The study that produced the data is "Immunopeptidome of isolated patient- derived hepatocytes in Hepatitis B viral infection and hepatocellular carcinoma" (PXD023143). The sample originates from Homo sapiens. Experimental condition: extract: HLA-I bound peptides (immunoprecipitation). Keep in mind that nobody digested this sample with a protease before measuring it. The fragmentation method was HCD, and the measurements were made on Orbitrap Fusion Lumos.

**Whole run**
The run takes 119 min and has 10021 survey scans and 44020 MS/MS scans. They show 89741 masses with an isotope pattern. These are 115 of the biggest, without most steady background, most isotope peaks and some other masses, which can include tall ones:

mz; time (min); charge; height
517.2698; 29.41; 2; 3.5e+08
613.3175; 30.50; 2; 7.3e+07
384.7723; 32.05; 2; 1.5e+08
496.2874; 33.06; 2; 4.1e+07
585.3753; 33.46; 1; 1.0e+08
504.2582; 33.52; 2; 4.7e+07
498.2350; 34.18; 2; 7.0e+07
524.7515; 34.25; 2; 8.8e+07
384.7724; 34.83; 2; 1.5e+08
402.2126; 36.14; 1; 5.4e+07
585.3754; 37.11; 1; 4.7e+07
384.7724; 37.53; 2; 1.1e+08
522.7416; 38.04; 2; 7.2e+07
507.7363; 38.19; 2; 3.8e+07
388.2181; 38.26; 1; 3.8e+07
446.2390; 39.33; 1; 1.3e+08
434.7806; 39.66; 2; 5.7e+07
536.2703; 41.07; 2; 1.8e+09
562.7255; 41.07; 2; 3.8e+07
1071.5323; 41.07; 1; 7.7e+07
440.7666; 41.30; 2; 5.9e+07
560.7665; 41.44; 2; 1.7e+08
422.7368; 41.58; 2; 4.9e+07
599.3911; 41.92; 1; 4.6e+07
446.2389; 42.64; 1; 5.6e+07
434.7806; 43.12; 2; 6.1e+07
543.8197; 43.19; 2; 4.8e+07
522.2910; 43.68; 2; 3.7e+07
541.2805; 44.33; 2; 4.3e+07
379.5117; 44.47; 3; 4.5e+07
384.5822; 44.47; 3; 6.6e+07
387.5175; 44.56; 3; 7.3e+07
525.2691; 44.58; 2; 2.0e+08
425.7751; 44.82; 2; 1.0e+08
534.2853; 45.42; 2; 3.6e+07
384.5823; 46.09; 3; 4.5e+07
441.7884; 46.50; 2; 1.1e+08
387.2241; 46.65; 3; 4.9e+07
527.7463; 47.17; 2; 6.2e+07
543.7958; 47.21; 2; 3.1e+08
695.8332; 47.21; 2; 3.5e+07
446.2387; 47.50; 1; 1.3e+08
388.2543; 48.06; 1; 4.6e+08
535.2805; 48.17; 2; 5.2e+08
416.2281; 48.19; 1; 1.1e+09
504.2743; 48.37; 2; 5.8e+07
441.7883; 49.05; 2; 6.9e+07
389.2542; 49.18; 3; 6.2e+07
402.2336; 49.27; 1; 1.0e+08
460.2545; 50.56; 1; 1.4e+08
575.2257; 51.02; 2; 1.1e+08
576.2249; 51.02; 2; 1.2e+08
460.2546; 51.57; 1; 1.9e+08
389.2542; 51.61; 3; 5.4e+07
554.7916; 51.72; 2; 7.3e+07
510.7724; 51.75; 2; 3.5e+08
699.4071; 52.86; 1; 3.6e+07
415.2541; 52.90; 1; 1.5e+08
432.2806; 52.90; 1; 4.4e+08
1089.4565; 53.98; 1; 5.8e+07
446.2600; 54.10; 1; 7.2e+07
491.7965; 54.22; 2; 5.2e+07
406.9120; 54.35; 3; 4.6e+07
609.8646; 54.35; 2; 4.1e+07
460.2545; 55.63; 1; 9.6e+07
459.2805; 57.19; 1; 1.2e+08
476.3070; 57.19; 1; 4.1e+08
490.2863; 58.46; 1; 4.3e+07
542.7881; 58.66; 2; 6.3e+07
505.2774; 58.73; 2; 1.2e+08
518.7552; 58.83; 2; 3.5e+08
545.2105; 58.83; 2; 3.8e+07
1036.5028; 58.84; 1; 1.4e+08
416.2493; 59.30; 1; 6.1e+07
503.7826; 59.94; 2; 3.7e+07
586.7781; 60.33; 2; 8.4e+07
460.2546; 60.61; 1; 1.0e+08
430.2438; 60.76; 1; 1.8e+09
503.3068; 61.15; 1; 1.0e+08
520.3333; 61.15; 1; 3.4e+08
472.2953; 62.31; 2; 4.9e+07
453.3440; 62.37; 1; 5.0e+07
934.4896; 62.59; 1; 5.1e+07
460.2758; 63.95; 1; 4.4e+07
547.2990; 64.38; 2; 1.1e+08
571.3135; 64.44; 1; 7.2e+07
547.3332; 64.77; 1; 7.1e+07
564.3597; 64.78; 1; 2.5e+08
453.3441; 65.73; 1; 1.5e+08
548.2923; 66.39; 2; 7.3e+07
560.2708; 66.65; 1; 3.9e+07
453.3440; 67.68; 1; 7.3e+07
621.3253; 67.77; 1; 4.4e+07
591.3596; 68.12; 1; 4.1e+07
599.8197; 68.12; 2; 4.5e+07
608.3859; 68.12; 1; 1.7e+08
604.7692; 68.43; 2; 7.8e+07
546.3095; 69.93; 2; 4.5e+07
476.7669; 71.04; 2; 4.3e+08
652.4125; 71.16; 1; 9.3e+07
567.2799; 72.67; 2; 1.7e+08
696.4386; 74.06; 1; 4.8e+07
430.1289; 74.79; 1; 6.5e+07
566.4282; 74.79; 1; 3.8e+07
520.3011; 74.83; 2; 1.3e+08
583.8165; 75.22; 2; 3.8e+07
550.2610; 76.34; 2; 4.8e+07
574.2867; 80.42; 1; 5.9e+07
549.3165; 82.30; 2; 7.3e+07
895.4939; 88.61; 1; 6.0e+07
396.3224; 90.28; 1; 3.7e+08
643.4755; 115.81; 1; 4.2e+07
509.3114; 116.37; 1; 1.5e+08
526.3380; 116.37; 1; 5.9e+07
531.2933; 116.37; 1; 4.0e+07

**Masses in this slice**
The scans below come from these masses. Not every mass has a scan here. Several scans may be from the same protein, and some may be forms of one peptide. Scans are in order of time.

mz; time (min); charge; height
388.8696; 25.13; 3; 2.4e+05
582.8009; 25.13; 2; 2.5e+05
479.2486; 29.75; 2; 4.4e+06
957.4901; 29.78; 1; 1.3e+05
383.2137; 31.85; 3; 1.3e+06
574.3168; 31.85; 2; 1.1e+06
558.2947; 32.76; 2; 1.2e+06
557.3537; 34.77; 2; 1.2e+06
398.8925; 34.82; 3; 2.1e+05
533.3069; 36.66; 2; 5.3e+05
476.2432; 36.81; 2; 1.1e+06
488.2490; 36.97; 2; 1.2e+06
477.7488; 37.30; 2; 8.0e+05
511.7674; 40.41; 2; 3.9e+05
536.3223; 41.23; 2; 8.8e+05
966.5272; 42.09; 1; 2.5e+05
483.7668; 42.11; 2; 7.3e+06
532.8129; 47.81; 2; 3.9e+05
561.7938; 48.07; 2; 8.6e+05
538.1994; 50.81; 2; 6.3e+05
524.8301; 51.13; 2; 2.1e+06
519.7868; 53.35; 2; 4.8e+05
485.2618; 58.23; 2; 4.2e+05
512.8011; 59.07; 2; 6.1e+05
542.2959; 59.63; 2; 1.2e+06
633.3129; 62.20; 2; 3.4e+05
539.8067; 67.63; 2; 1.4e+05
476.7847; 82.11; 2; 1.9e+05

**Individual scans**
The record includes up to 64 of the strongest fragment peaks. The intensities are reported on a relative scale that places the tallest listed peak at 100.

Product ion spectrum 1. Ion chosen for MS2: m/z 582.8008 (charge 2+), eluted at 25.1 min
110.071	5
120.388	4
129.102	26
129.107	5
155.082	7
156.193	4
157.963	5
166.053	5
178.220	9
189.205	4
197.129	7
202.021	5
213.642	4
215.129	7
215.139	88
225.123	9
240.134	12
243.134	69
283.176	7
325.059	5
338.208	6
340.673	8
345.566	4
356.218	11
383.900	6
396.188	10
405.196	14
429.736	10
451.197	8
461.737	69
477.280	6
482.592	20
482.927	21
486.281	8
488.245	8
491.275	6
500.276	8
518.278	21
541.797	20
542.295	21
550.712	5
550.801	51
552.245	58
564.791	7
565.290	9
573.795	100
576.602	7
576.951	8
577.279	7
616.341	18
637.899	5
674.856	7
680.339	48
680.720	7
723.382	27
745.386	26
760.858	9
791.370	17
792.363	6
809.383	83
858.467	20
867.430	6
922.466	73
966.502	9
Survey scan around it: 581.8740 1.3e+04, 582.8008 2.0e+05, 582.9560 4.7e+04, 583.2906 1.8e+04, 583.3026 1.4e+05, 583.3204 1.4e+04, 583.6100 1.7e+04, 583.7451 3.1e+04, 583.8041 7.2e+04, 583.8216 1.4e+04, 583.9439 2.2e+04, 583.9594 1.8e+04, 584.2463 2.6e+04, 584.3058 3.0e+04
Peak identities: 166.053 y1 +M[+15.9949]; 451.197 y3 +RE; 552.245 y4 +T; 680.339 y5 +K; 340.673 y5^2+; 809.383 y6 +E; 405.196 y6^2+; 922.466 y7 +I; 461.737 y7^2+; 518.278 y8^2+ +I; 243.134 b2 +EI; 356.218 b3 +I; 500.276 b8^2+; 488.245 y4-64; 616.341 y5-64; 745.386 y6-64; 791.370 y6-18; 792.363 y6-17; 396.188 y6-18^2+; 858.467 y7-64; 429.736 y7-64^2+; 486.281 y8-64^2+; 225.123 b2-18; 338.208 b3-18; 491.275 b8-18^2+; 215.139 a2; 550.801 p-64^2+; 573.795 p-18^2+
Candidates, best first: {"EIIEKTREM[+15.9949]": 0.99}

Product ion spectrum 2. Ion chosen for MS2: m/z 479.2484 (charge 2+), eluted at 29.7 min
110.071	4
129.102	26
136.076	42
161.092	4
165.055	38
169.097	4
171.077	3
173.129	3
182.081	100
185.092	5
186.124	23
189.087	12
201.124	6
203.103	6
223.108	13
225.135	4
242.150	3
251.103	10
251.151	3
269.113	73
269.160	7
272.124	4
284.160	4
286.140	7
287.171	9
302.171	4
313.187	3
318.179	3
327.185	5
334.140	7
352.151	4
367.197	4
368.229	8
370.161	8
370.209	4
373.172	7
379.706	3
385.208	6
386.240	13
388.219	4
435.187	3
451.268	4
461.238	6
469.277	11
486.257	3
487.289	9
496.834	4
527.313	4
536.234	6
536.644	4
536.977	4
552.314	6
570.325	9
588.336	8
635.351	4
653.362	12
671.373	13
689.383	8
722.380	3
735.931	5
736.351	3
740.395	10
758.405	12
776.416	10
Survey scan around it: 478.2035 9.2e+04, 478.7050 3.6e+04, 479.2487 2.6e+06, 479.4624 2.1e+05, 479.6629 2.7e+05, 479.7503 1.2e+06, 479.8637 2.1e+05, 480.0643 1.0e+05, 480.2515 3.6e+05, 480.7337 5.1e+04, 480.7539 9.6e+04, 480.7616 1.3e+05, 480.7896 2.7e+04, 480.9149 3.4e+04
Peak identities: 182.081 y1 +Y; 269.113 y2 +S; 370.161 y3 +T; 186.124 b2 +GK; 287.171 b3 +T; 386.240 b4 +V; 487.289 b5 +T; 588.336 b6 +T; 689.383 b7 +T; 776.416 b8 +S; 251.103 y2-18; 352.151 y3-18; 169.097 b2-17; 269.160 b3-18; 368.229 b4-18; 469.277 b5-18; 570.325 b6-18; 671.373 b7-18; 758.405 b8-18; 379.706 b8-18^2+; 161.092 int TS-28; 171.077 int TS-18; 173.129 int TV-28; 185.092 int TT-18; 189.087 int TS; 201.124 int TV; 203.103 int TT; 284.160 int TVT-18; 302.171 int TVT; 136.076 Imm-Y
Candidates, best first: {"GKTVTTTSY": 0.99}

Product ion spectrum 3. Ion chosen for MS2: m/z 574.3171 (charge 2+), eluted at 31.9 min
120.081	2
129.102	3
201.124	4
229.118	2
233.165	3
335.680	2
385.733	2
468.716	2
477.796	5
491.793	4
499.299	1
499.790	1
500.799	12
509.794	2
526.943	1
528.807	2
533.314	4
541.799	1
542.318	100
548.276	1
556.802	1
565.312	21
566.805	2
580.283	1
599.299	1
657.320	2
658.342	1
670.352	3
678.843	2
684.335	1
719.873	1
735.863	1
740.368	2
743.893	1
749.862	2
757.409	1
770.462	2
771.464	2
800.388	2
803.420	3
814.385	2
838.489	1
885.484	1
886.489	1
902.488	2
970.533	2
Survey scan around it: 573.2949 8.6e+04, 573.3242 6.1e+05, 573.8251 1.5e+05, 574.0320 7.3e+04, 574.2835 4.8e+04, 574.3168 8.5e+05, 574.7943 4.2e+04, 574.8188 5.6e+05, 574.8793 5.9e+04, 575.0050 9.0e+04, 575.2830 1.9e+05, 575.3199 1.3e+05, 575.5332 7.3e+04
Peak identities: 509.794 y8^2+; 229.118 b2 +EV; 491.793 b8^2+; 803.420 y6-17; 902.488 y7-17; 477.796 y8-64^2+; 500.799 y8-18^2+; 201.124 a2; 542.318 p-64^2+; 565.312 p-18^2+; 499.299 int QRLT
Candidates, best first: {"EVVQRLTRM[+15.9949]": 0.90}

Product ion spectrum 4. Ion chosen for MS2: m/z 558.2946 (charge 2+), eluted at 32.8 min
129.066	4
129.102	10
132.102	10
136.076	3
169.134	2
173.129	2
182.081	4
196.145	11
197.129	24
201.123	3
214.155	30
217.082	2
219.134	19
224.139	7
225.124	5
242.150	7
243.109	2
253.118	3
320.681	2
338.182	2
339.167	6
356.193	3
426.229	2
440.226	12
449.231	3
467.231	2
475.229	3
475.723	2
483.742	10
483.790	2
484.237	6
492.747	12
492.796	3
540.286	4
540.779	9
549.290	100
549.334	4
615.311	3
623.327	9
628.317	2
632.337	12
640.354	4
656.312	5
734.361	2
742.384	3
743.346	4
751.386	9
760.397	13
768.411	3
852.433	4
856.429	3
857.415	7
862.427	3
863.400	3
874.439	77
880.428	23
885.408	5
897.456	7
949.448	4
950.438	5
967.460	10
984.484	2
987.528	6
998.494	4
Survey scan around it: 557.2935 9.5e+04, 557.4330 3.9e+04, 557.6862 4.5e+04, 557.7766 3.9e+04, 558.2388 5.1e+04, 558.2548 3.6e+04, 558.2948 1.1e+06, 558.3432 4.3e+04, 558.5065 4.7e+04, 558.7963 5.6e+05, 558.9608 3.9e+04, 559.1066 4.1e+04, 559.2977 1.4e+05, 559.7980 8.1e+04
Peak identities: 132.102 y1 +L; 219.134 y2 +S; 632.337 y5 +RQE; 760.397 y6 +Q; 874.439 y7 +N; 987.528 y8 +I; 242.150 b2 +QI; 356.193 b3 +N; 640.354 b5 +QR; 320.681 b5^2+; 768.411 b6 +Q; 897.456 b7 +E; 449.231 b7^2+; 984.484 b8 +S; 492.747 b8^2+; 201.123 y2-18; 615.311 y5-17; 742.384 y6-18; 856.429 y7-18; 857.415 y7-17; 224.139 b2-18; 225.124 b2-17; 338.182 b3-18; 339.167 b3-17; 467.231 b4-17; 623.327 b5-17; 751.386 b6-17; 880.428 b7-17; 440.226 b7-18^2+; 967.460 b8-17; 483.742 b8-18^2+; 484.237 b8-17^2+; 214.155 a2; 549.290 p-18^2+; 217.082 int ES; 243.109 int NQ
Candidates, best first: {"QINQRQESL": 0.99}

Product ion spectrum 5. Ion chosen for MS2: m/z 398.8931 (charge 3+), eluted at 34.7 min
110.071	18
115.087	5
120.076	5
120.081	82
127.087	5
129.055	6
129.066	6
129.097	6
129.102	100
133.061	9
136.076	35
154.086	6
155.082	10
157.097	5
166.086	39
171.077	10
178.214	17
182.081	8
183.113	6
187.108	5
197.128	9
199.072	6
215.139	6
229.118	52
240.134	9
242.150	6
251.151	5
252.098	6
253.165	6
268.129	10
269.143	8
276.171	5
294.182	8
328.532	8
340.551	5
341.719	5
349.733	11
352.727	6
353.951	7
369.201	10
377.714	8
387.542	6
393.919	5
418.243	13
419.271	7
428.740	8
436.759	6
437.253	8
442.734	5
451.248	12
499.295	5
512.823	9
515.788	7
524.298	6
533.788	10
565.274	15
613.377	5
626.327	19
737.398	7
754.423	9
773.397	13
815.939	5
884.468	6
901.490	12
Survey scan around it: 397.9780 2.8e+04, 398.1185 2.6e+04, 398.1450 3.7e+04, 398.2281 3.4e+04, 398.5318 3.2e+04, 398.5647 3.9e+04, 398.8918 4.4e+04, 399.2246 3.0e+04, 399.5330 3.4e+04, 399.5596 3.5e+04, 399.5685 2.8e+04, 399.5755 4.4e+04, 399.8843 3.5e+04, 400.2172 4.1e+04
Peak identities: 166.086 y1 +F; 294.182 y2 +K; 533.788 y8^2+; 129.102 b2^2+ +KK; 754.423 b6; 377.714 b6^2+; 901.490 b7 +F; 451.248 b7^2+; 276.171 y2-18; 737.398 b6-17; 369.201 b6-17^2+; 884.468 b7-17; 442.734 b7-17^2+; 120.081 Imm-F
Candidates, best first: {"KKRPEDFKF": 0.99}

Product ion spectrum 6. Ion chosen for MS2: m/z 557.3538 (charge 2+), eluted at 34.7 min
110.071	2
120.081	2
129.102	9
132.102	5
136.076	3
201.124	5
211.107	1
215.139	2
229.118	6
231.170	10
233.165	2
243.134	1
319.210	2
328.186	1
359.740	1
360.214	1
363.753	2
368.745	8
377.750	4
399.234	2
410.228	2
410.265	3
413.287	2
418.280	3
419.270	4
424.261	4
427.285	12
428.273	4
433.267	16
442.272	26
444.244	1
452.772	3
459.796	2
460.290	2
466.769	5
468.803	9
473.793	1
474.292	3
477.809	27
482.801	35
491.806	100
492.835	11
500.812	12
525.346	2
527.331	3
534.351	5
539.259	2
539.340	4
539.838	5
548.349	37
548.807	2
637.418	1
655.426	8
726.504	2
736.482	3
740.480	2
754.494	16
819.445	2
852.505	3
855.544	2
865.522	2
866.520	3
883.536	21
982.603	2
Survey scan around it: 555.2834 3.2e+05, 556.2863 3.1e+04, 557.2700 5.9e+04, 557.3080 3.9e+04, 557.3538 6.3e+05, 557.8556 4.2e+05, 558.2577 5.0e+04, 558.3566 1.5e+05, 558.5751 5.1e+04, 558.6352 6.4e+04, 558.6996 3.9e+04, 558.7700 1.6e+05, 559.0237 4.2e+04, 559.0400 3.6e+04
Peak identities: 132.102 y1 +L; 231.170 y2 +V; 360.214 y3 +E; 492.835 y8^2+; 243.134 b2 +EL; 399.234 b3 +R; 527.331 b4 +K; 655.426 b5 +K; 754.494 b6 +V; 377.750 b6^2+; 883.536 b7 +E; 442.272 b7^2+; 982.603 b8 +V; 491.806 b8^2+; 427.285 y7-18^2+; 637.418 b5-18; 319.210 b5-18^2+; 736.482 b6-18; 368.745 b6-18^2+; 865.522 b7-18; 433.267 b7-18^2+; 482.801 b8-18^2+; 215.139 a2; 726.504 a6; 855.544 a7; 548.349 p-18^2+; 201.124 int VE-28; 211.107 int VE-18; 229.118 int VE; 328.186 int VEV; 866.520 b7-18 iso1
Candidates, best first: {"ELRKKVEVL": 0.99}

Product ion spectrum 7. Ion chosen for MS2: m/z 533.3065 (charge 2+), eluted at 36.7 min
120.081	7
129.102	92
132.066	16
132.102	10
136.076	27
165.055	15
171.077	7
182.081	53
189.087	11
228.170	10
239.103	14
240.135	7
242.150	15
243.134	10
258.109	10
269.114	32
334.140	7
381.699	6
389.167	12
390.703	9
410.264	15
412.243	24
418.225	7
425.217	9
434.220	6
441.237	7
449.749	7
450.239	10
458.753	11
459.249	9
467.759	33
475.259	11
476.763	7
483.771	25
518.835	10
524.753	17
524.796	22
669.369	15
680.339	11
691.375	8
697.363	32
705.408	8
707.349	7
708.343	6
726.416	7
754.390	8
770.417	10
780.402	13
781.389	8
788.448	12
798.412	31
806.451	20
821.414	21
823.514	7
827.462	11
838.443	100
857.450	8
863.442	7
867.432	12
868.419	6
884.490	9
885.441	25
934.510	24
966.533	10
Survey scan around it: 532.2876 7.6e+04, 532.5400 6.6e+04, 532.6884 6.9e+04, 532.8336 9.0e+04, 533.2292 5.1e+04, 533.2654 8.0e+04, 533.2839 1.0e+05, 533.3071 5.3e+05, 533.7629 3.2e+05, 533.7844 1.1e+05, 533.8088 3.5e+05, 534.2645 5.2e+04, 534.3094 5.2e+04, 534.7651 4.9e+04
Peak identities: 132.102 y1 +L; 691.375 y6; 838.443 y7 +F; 966.533 y8 +K; 483.771 y8^2+; 228.170 b2 +VK; 705.408 b6; 806.451 b7 +T; 934.510 b8 +Q; 467.759 b8^2+; 242.150 y2-18; 243.134 y2-17; 821.414 y7-17; 475.259 y8-17^2+; 788.448 b7-18; 458.753 b8-18^2+; 459.249 b8-17^2+; 524.796 p-17^2+; 120.081 Imm-F
Candidates, best first: {"VKFRSSTQL": 0.99}

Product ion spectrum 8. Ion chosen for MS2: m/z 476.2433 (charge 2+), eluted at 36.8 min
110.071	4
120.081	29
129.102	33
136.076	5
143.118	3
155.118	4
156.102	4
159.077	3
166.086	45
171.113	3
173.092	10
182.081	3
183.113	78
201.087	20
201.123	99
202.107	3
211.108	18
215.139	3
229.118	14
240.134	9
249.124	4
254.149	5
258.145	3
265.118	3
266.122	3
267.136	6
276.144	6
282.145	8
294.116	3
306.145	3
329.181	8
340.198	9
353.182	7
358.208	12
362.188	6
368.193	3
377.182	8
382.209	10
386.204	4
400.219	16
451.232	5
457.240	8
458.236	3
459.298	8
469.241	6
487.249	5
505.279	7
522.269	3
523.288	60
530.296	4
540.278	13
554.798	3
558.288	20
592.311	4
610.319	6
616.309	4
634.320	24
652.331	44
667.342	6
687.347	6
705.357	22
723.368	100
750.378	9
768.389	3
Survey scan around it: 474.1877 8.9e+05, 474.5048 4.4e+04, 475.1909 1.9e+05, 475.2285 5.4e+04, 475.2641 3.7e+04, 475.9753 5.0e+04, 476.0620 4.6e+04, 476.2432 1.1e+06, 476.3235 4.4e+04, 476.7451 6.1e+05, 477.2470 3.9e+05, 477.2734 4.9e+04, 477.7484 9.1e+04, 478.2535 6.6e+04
Peak identities: 166.086 y1 +F; 267.136 y2 +T; 523.288 y5 +KAG; 652.331 y6 +E; 723.368 y7 +A; 362.188 y7^2+; 229.118 b2 +EV; 249.124 y2-18; 306.145 y3-18; 377.182 y4-18; 505.279 y5-18; 634.320 y6-18; 705.357 y7-18; 353.182 y7-18^2+; 211.108 b2-18; 282.145 b3-18; 610.319 b6-18; 667.342 b7-18; 768.389 b8-18; 201.123 a2; 143.118 int VA-28; 159.077 int GT; 171.113 int VA; 173.092 int AE-28; 201.087 int AE; 240.134 int EK-18; 258.145 int EK; 329.181 int AEK; 358.208 int KAGT; 386.204 int EKAG; 400.219 int AEKA; 120.081 Imm-F
Candidates, best first: {"EVAEKAGTF": 0.99}

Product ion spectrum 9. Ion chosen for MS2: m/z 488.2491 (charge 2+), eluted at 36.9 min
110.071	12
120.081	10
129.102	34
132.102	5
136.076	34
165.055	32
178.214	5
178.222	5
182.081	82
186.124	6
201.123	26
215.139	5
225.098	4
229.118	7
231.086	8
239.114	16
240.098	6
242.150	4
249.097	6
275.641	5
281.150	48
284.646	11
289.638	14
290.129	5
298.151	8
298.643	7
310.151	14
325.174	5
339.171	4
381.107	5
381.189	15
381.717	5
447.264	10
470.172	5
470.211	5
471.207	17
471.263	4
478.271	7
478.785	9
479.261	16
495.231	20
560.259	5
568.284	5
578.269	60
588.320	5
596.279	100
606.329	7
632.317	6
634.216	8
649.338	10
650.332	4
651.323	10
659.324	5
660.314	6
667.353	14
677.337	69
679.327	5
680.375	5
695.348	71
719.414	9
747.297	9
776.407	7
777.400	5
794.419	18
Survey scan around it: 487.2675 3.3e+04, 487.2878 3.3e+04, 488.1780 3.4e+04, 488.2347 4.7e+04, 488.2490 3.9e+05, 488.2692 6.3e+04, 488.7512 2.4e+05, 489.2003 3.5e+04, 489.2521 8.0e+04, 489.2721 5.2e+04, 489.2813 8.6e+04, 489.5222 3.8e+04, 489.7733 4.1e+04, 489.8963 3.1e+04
Peak identities: 182.081 y1 +Y; 281.150 y2 +V; 239.114 b2 +TH; 310.151 b3 +A; 381.189 b4 +A; 495.231 b5 +N; 596.279 b6 +T; 298.643 b6^2+; 695.348 b7 +V; 794.419 b8 +V; 578.269 b6-18; 289.638 b6-18^2+; 290.129 b6-17^2+; 677.337 b7-18; 339.171 b7-18^2+; 776.407 b8-18; 568.284 a6; 667.353 a7; 201.123 int TV; 110.071 Imm-H; 136.076 Imm-Y
Candidates, best first: {"THAANTVVY": 0.99}

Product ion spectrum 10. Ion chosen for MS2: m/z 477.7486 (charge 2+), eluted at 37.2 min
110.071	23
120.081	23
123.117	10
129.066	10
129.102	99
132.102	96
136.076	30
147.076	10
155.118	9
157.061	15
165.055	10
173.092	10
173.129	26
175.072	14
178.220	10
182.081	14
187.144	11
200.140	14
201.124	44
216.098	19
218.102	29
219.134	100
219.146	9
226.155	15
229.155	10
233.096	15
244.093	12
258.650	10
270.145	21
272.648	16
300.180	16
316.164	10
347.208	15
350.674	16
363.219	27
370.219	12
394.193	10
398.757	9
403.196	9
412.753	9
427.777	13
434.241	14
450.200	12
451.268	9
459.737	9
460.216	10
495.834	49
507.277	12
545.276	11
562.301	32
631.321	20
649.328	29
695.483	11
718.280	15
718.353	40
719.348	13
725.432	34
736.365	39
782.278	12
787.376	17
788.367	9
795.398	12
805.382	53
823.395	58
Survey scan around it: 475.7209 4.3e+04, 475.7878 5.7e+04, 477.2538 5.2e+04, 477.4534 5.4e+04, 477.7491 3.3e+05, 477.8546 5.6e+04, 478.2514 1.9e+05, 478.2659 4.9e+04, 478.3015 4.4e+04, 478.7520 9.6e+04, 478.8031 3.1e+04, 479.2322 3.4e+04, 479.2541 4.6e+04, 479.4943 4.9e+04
Peak identities: 132.102 y1 +L; 219.134 y2 +S; 200.140 b2 +KA; 347.208 b3 +F; 434.241 b4 +S; 562.301 b5 +Q; 649.328 b6 +S; 736.365 b7 +S; 823.395 b8 +S; 201.124 y2-18; 545.276 b5-17; 272.648 b5-18^2+; 631.321 b6-18; 316.164 b6-18^2+; 718.353 b7-18; 805.382 b8-18; 403.196 b8-18^2+; 795.398 a8; 147.076 int SS-28; 157.061 int SS-18; 175.072 int SS; 216.098 int SQ; 450.200 int FSQS; 120.081 Imm-F
Candidates, best first: {"KAFSQSSSL": 0.99}

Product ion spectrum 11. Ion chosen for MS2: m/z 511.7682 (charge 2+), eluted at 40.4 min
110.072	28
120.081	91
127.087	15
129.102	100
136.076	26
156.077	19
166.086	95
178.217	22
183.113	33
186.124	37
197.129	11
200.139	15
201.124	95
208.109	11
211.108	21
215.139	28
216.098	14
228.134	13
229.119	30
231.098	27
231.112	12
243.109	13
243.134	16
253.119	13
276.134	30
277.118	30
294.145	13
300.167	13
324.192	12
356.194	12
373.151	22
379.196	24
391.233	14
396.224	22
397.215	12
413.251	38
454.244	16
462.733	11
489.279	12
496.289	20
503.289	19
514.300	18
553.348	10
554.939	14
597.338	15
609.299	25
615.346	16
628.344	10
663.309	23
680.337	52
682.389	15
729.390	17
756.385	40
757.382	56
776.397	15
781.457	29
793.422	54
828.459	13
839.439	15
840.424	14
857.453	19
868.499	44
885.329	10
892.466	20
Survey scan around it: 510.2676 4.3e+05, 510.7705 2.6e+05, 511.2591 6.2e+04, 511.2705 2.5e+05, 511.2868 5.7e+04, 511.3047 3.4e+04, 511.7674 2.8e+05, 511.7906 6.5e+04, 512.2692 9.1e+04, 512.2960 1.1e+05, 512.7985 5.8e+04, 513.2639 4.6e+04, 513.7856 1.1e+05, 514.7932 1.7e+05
Peak identities: 166.086 y1 +F; 294.145 y2 +Q; 186.124 b2 +GK; 300.167 b3 +N; 413.251 b4 +L; 514.300 b5 +T; 615.346 b6 +T; 729.390 b7 +N; 857.453 b8 +Q; 276.134 y2-18; 277.118 y2-17; 396.224 b4-17; 496.289 b5-18; 597.338 b6-18; 356.194 b7-18^2+; 839.439 b8-18; 840.424 b8-17; 120.081 Imm-F
Candidates, best first: {"GKNLTTNQF": 0.99}

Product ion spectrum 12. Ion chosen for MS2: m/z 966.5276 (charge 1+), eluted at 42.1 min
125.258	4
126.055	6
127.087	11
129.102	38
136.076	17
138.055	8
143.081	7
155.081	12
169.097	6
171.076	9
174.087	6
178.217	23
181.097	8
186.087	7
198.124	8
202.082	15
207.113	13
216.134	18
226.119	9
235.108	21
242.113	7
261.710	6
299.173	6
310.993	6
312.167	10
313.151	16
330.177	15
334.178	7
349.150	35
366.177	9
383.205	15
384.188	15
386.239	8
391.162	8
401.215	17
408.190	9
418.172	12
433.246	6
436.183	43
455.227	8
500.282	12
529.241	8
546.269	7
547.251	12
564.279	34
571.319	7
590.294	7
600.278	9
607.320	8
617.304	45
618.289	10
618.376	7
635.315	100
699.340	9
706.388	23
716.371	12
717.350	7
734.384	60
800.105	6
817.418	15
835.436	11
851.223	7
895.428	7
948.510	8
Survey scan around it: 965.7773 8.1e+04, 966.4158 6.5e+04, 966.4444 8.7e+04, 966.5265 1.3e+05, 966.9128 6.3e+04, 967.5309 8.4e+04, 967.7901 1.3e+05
Peak identities: 618.376 y6; 235.108 b2 +YA; 349.150 b3 +N; 436.183 b4 +S; 564.279 b5 +K; 635.315 b6 +A; 734.384 b7 +V; 835.436 b8 +T; 418.172 b4-18; 546.269 b5-18; 547.251 b5-17; 617.304 b6-18; 618.289 b6-17; 716.371 b7-18; 717.350 b7-17; 817.418 b8-18; 207.113 a2; 408.190 a4; 607.320 a6; 706.388 a7; 948.510 p-18; 174.087 int NS-28; 186.087 int AN; 198.124 int SK-18; 202.082 int NS; 216.134 int SK; 312.167 int NSK-18; 330.177 int NSK; 386.239 int SKAV; 401.215 int ANSK; 136.076 Imm-Y
Candidates, best first: {"YANSKAVTL": 0.99}

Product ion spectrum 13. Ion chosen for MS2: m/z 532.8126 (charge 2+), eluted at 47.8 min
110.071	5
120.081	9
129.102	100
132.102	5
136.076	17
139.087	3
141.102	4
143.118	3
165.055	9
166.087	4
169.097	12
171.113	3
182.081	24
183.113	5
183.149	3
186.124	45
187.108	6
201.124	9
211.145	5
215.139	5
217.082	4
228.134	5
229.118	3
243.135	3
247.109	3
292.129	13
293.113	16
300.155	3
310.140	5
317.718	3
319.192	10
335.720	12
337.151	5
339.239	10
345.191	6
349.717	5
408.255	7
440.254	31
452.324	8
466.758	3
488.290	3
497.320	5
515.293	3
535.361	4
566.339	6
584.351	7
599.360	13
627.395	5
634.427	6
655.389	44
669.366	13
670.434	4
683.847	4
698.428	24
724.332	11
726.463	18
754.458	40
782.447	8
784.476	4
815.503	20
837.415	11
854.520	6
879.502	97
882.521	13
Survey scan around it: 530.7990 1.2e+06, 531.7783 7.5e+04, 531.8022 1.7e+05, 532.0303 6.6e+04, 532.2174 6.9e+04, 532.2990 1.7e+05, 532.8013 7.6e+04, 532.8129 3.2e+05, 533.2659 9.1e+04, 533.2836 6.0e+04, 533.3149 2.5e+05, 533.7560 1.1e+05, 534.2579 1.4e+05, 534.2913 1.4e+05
Peak identities: 182.081 y1 +Y; 669.366 y5; 782.447 y6 +L; 879.502 y7 +P; 440.254 y7^2+; 186.124 b2 +GK; 784.476 b7; 815.503 y7-64; 408.255 y7-64^2+; 169.097 b2-17; 339.239 int KPL; 452.324 int PLKL; 488.290 int KLM[+15.9949]V; 599.360 int PLKLM[+15.9949]; 698.428 int PLKLM[+15.9949]V; 136.076 Imm-Y
Candidates, best first: {"GKPLKLM[+15.9949]VY": 0.99}
Likely interfering peptide: RQIVSAVQY, 2+, precursor 532.30. Ions: 310.140 y2; 497.320 b4; 584.351 b5; 655.389 b6; 754.458 b7; 882.521 b8

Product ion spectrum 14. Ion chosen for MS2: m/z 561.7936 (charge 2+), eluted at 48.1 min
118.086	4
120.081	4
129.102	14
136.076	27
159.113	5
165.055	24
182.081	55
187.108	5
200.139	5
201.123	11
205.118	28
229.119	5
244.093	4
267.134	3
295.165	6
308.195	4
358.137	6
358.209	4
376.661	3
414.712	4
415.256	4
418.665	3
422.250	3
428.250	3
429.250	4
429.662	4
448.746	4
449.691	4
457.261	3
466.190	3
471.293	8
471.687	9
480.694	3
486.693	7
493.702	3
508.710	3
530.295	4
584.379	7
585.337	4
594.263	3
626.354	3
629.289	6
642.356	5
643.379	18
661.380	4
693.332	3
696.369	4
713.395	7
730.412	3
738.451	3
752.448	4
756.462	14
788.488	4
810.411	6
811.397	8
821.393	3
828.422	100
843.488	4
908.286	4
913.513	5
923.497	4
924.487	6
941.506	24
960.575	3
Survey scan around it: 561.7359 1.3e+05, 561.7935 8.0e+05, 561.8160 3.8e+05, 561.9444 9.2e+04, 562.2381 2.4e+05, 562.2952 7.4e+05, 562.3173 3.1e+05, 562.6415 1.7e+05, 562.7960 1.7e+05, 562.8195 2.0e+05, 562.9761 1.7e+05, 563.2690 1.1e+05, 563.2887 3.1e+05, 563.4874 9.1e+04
Peak identities: 182.081 y1 +Y; 295.165 y2 +I; 200.139 b2 +AK; 358.209 b4 +AS; 471.293 b5 +L; 585.337 b6 +N; 642.356 b7 +G; 713.395 b8 +A; 828.422 b9 +D; 414.712 b9^2+; 941.506 b10 +I; 696.369 b8-17; 810.411 b9-18; 811.397 b9-17; 923.497 b10-18; 924.487 b10-17; 913.513 a10; 201.123 int SL; 229.119 int DI; 244.093 int GAD; 358.137 int NGAD; 136.076 Imm-Y
Candidates, best first: {"AKASLNGADIY": 0.98}

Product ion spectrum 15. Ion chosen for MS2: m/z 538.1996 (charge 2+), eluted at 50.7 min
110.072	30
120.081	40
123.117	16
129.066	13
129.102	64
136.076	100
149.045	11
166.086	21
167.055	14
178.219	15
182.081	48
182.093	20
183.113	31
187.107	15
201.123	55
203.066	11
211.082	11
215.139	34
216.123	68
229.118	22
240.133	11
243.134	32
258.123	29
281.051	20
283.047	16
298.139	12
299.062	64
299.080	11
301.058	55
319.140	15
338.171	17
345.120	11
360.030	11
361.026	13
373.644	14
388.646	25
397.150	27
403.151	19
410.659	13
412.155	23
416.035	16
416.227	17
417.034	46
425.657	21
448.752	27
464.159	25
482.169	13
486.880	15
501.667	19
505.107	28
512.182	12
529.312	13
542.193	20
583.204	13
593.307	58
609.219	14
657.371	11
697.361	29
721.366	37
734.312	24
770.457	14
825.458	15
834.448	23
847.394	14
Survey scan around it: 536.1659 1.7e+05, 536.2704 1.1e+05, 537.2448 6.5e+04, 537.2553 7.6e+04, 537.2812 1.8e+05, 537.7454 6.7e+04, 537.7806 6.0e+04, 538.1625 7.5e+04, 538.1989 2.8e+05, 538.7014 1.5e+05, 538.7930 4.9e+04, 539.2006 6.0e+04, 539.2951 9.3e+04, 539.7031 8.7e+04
Peak identities: none made
Candidates, best first: no confident match

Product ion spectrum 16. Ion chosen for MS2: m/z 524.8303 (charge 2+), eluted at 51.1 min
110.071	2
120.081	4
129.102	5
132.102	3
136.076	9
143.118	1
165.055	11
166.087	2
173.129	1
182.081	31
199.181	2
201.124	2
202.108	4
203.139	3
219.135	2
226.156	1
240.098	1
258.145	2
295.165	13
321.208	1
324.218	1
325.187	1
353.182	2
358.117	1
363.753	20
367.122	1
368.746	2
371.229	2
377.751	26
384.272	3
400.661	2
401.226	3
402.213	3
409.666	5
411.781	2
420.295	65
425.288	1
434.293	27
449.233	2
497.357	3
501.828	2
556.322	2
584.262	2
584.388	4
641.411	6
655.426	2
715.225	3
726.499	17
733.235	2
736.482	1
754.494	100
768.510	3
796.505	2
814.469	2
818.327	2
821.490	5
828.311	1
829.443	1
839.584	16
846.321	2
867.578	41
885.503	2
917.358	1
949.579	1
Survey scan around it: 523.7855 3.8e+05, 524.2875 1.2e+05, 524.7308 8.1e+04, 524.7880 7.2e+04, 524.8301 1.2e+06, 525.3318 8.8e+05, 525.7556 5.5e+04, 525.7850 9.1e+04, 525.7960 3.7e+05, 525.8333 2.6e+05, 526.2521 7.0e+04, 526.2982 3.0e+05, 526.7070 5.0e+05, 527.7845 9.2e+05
Peak identities: 182.081 y1 +Y; 295.165 y2 +I; 821.490 y7; 949.579 y8 +K; 384.272 b3 +VKR; 497.357 b4 +I; 584.388 b5 +S; 641.411 b6 +G; 321.208 b6^2+; 754.494 b7 +L; 377.751 b7^2+; 867.578 b8 +I; 434.293 b8^2+; 736.482 b7-18; 368.746 b7-18^2+; 425.288 b8-18^2+; 726.499 a7; 839.584 a8; 173.129 int IS-28; 201.124 int IS; 258.145 int ISG; 371.229 int ISGL; 136.076 Imm-Y
Candidates, best first: {"VKRISGLIY": 0.99}

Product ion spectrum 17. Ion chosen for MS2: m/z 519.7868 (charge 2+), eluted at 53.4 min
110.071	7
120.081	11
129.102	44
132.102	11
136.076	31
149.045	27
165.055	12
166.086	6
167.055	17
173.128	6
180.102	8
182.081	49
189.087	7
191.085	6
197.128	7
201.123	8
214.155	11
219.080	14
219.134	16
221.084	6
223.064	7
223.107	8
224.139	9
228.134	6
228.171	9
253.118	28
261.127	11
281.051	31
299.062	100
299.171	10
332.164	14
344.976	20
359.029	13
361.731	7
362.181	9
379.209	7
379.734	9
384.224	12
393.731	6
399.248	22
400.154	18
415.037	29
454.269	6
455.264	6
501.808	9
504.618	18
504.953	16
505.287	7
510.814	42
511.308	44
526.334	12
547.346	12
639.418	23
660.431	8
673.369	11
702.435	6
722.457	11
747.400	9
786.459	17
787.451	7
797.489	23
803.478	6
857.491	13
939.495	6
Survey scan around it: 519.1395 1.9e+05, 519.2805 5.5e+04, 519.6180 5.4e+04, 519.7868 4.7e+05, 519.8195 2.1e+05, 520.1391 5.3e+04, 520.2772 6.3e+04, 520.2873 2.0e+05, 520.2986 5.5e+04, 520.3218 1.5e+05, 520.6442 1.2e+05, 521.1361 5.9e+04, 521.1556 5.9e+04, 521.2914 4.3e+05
Peak identities: 182.081 y1 +Y; 253.118 y2 +A; 400.154 y3 +M[+15.9949]; 939.495 y8; 228.171 b2 +VK; 526.334 b5 +NLA; 639.418 b6 +L; 786.459 b7 +M[+15.9949]; 393.731 b7^2+; 857.491 b8 +A; 747.400 y7-64; 722.457 b7-64; 299.171 int NLA; 332.164 int ALM[+15.9949]; 136.076 Imm-Y
Candidates, best first: {"VKNLALM[+15.9949]AY": 0.99}

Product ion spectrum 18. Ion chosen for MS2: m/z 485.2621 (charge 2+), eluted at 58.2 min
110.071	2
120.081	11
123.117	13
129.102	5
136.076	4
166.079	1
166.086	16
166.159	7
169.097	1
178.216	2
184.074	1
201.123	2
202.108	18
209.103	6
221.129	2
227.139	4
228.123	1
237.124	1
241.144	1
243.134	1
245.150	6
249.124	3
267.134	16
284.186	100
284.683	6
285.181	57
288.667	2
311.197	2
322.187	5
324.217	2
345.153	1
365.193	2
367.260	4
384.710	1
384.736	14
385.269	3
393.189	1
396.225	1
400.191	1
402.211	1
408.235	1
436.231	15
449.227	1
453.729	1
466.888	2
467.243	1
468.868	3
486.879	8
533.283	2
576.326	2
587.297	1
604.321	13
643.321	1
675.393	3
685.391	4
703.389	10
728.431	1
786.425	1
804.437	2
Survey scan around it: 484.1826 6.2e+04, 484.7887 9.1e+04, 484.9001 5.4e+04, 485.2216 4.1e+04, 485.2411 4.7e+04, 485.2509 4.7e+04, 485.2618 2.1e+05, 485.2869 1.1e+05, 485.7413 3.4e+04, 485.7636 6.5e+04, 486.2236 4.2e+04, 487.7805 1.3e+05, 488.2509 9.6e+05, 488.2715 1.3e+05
Peak identities: 166.086 y1 +F; 267.134 y2 +T; 209.103 b2 +AH; 322.187 b3 +L; 436.231 b4 +N; 533.283 b5 +P; 604.321 b6 +A; 703.389 b7 +V; 804.437 b8 +T; 249.124 y2-18; 587.297 b6-17; 786.425 b8-18; 408.235 a4; 576.326 a6; 675.393 a7; 365.193 int HLN; 396.225 int LNPA; 110.071 Imm-H; 120.081 Imm-F
Candidates, best first: {"AHLNPAVTF": 0.99}

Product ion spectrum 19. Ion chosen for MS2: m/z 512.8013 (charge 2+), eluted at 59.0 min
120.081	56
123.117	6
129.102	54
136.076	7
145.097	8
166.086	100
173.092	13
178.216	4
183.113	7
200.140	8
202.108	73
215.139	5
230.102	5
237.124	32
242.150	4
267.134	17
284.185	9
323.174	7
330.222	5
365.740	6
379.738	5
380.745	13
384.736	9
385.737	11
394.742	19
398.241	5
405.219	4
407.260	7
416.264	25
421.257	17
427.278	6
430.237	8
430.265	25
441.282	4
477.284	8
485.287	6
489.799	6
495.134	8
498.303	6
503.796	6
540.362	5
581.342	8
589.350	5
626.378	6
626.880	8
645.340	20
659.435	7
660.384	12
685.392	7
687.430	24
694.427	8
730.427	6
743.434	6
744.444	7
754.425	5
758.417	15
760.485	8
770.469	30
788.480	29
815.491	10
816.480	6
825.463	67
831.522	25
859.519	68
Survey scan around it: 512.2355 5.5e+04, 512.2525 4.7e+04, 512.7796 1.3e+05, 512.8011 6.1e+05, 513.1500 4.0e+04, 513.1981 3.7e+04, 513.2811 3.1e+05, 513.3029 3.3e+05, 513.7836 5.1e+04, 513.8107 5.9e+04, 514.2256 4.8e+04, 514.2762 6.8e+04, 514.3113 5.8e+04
Peak identities: 166.086 y1 +F; 237.124 y2 +A; 754.425 y6; 825.463 y7 +A; 477.284 y8^2+ +K; 200.140 b2 +AK; 427.278 b4 +AR; 540.362 b5 +L; 687.430 b6 +F; 788.480 b7 +T; 394.742 b7^2+; 859.519 b8 +A; 430.265 b8^2+; 183.113 b2-17; 770.469 b7-18; 385.737 b7-18^2+; 421.257 b8-18^2+; 659.435 a6; 760.485 a7; 831.522 a8; 503.796 p-18^2+; 145.097 int TA-28; 173.092 int TA; 120.081 Imm-F
Candidates, best first: {"AKARLFTAF": 0.99}

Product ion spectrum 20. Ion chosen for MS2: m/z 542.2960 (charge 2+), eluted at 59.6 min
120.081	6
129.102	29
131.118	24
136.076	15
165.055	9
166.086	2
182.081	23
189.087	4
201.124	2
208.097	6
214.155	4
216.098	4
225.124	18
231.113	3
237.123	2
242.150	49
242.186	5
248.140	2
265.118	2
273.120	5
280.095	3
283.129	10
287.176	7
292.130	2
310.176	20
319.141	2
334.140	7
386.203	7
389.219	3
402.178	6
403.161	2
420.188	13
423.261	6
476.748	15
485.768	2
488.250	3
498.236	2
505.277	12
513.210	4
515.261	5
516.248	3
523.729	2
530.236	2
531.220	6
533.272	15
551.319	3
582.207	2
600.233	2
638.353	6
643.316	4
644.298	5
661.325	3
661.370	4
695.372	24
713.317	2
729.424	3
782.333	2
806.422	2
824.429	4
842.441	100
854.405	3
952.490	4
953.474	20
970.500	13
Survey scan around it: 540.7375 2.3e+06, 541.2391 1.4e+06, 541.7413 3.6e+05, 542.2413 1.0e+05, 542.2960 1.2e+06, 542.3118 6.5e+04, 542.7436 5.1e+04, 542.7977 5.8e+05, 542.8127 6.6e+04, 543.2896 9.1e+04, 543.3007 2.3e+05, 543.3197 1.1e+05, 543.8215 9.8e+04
Peak identities: 182.081 y1 +Y; 310.176 y2 +K; 423.261 y3 +I; 551.319 y4 +Q; 638.353 y5 +S; 695.372 y6 +G; 842.441 y7 +F; 970.500 y8 +Q; 242.150 b2 +IQ; 389.219 b3 +F; 533.272 b5 +GS; 661.325 b6 +Q; 824.429 y7-18; 952.490 y8-18; 953.474 y8-17; 476.748 y8-18^2+; 225.124 b2-17; 515.261 b5-18; 516.248 b5-17; 643.316 b6-18; 644.298 b6-17; 214.155 a2; 505.277 a5; 216.098 int SQ; 242.186 int IK; 273.120 int GSQ; 292.130 int FGS; 386.203 int GSQI; 420.188 int QFGS; 120.081 Imm-F; 136.076 Imm-Y
Candidates, best first: {"IQFGSQIKY": 0.99}

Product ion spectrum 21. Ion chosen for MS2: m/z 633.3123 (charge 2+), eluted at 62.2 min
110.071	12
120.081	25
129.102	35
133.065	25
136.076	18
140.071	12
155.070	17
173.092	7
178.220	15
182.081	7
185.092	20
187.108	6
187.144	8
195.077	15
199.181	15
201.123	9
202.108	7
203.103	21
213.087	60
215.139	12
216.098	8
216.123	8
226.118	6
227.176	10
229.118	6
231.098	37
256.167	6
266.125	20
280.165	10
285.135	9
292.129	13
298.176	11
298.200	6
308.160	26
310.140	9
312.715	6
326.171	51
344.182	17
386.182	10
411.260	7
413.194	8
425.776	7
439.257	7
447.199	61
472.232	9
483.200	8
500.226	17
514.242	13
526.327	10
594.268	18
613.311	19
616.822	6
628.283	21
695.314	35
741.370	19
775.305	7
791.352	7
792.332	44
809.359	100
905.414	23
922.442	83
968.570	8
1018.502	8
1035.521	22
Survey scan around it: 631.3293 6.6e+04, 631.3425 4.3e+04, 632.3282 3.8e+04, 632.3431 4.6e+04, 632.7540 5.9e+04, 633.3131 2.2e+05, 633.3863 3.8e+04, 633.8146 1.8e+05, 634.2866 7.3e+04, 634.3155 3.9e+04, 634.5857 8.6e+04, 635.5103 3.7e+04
Peak identities: 182.081 y1 +Y; 310.140 y2 +Q; 447.199 y3 +H; 594.268 y4 +F; 695.314 y5 +T; 809.359 y6 +N; 922.442 y7 +I; 1035.521 y8 +I; 231.098 b2 +ET; 344.182 b3 +I; 292.129 y2-18; 791.352 y6-18; 792.332 y6-17; 905.414 y7-17; 1018.502 y8-17; 213.087 b2-18; 326.171 b3-18; 439.257 b4-18; 203.103 a2; 187.144 int TI-28; 199.181 int II-28; 215.139 int TI; 216.098 int NT; 227.176 int II; 266.125 int HQ; 285.135 int FH; 386.182 int TFH; 413.194 int FHQ; 500.226 int NTFH; 514.242 int TFHQ; 110.071 Imm-H; 120.081 Imm-F; 136.076 Imm-Y
Candidates, best first: {"ETIINTFHQY": 0.99}

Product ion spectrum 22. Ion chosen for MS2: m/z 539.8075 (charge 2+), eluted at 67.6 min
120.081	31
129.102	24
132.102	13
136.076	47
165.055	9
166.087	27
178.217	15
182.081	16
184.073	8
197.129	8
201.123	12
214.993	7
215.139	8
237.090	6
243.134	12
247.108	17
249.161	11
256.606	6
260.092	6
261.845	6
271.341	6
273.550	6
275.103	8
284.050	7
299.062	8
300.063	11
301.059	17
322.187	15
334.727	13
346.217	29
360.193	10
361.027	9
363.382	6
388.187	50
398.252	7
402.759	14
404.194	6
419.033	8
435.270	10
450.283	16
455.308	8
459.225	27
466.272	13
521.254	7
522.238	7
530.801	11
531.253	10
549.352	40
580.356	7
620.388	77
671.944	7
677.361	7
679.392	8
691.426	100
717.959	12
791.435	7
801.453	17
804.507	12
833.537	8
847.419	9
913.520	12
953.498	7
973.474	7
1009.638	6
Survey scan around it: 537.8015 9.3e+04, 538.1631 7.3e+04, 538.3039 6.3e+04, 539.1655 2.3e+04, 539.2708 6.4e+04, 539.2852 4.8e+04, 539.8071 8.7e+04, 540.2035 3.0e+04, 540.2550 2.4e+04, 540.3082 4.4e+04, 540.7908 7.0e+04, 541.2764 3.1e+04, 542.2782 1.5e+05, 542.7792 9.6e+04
Peak identities: 166.087 y1 +F; 450.283 y3 +RK; 549.352 y4 +V; 620.388 y5 +A; 691.426 y6 +A; 346.217 y6^2+; 804.507 y7 +L; 402.759 y7^2+; 275.103 b2 +[-17.0265]-QY; 388.187 b3 +L; 459.225 b4 +A; 913.520 b8; 247.108 a2; 360.193 a3; 530.801 p-18^2+; 398.252 int AAVR; 455.308 int AVRK; 120.081 Imm-F; 136.076 Imm-Y
Candidates, best first: {"[-17.0265]-QYLAAVRKF": 0.99}

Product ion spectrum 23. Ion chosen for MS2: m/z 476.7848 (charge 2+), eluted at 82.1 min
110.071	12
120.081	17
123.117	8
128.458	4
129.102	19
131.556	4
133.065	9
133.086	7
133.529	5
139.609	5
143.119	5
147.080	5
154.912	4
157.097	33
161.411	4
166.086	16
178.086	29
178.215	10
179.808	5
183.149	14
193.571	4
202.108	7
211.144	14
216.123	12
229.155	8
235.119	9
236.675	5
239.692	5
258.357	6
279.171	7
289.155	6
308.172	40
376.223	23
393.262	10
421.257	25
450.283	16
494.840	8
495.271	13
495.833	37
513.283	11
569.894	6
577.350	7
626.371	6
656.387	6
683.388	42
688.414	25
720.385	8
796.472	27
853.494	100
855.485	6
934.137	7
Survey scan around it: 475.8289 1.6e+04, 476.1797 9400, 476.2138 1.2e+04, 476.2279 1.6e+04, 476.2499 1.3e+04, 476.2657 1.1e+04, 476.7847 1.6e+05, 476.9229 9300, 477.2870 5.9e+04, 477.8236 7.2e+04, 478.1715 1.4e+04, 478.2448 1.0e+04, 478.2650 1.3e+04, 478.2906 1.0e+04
Peak identities: 166.086 y1 +F; 279.171 y2 +L; 376.223 y3 +P; 513.283 y4 +H; 626.371 y5 +L; 683.388 y6 +G; 796.472 y7 +L; 853.494 y8 +G; 157.097 b2 +VG; 577.350 b6; 495.271 y4-18; 656.387 b7-18; 129.102 a2; 183.149 int PL-28; 211.144 int PL; 235.119 int HP; 308.172 int GLH; 421.257 int LGLH; 110.071 Imm-H; 120.081 Imm-F
Candidates, best first: {"VGLGLHPLF": 0.99}

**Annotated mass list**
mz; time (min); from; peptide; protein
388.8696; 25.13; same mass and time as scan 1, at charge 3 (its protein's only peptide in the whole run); EIIEKTREM[+15.9949]; PALS1 (rests on one peptide)
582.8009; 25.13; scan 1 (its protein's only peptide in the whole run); EIIEKTREM[+15.9949]; PALS1 (rests on one peptide)
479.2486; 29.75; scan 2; GKTVTTTSY; NFATC2
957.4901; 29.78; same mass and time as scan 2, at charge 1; GKTVTTTSY; NFATC2
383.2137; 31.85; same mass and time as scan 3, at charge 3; EVVQRLTRM[+15.9949]; NELFB
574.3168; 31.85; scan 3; EVVQRLTRM[+15.9949]; NELFB
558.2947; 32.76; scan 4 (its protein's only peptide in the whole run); QINQRQESL; PTPN6 (rests on one peptide)
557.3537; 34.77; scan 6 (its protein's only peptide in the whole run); ELRKKVEVL; CREB3L2 (rests on one peptide)
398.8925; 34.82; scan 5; KKRPEDFKF; PDPK1 (or a close relative)
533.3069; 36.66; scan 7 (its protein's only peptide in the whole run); VKFRSSTQL; SMC5 (rests on one peptide)
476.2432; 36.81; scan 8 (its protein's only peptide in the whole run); EVAEKAGTF; TRAPPC4 (rests on one peptide)
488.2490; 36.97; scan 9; THAANTVVY; WDR82
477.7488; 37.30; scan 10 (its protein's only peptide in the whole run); KAFSQSSSL; ZNF7 (or a close relative) (rests on one peptide)
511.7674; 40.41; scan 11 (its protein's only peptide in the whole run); GKNLTTNQF; FAM120C (rests on one peptide)
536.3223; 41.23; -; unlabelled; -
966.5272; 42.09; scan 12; YANSKAVTL; WDR82
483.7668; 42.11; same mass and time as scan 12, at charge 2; YANSKAVTL; WDR82
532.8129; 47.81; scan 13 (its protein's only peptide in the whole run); GKPLKLM[+15.9949]VY; GORASP1 (rests on one peptide)
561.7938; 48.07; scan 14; AKASLNGADIY; HNRNPL
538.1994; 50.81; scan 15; unlabelled; -
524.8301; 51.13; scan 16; VKRISGLIY; H4C1
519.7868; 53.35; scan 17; VKNLALM[+15.9949]AY; POLR2B
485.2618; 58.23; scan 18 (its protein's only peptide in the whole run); AHLNPAVTF; AQP3 (rests on one peptide)
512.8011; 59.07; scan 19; AKARLFTAF; ADARB1
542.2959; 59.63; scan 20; IQFGSQIKY; CR1
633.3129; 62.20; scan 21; ETIINTFHQY; S100A9
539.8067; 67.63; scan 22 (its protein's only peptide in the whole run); [-17.0265]-QYLAAVRKF; GNPAT (rests on one peptide)
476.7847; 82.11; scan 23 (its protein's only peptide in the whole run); VGLGLHPLF; DDX54 (rests on one peptide)

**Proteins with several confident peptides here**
- Scans 9 and 12: 2 peptides of WD repeat-containing protein 82 (WDR82, Q6UXN9). These scans cover residues 72-80 and 235-243 of its 313 residues.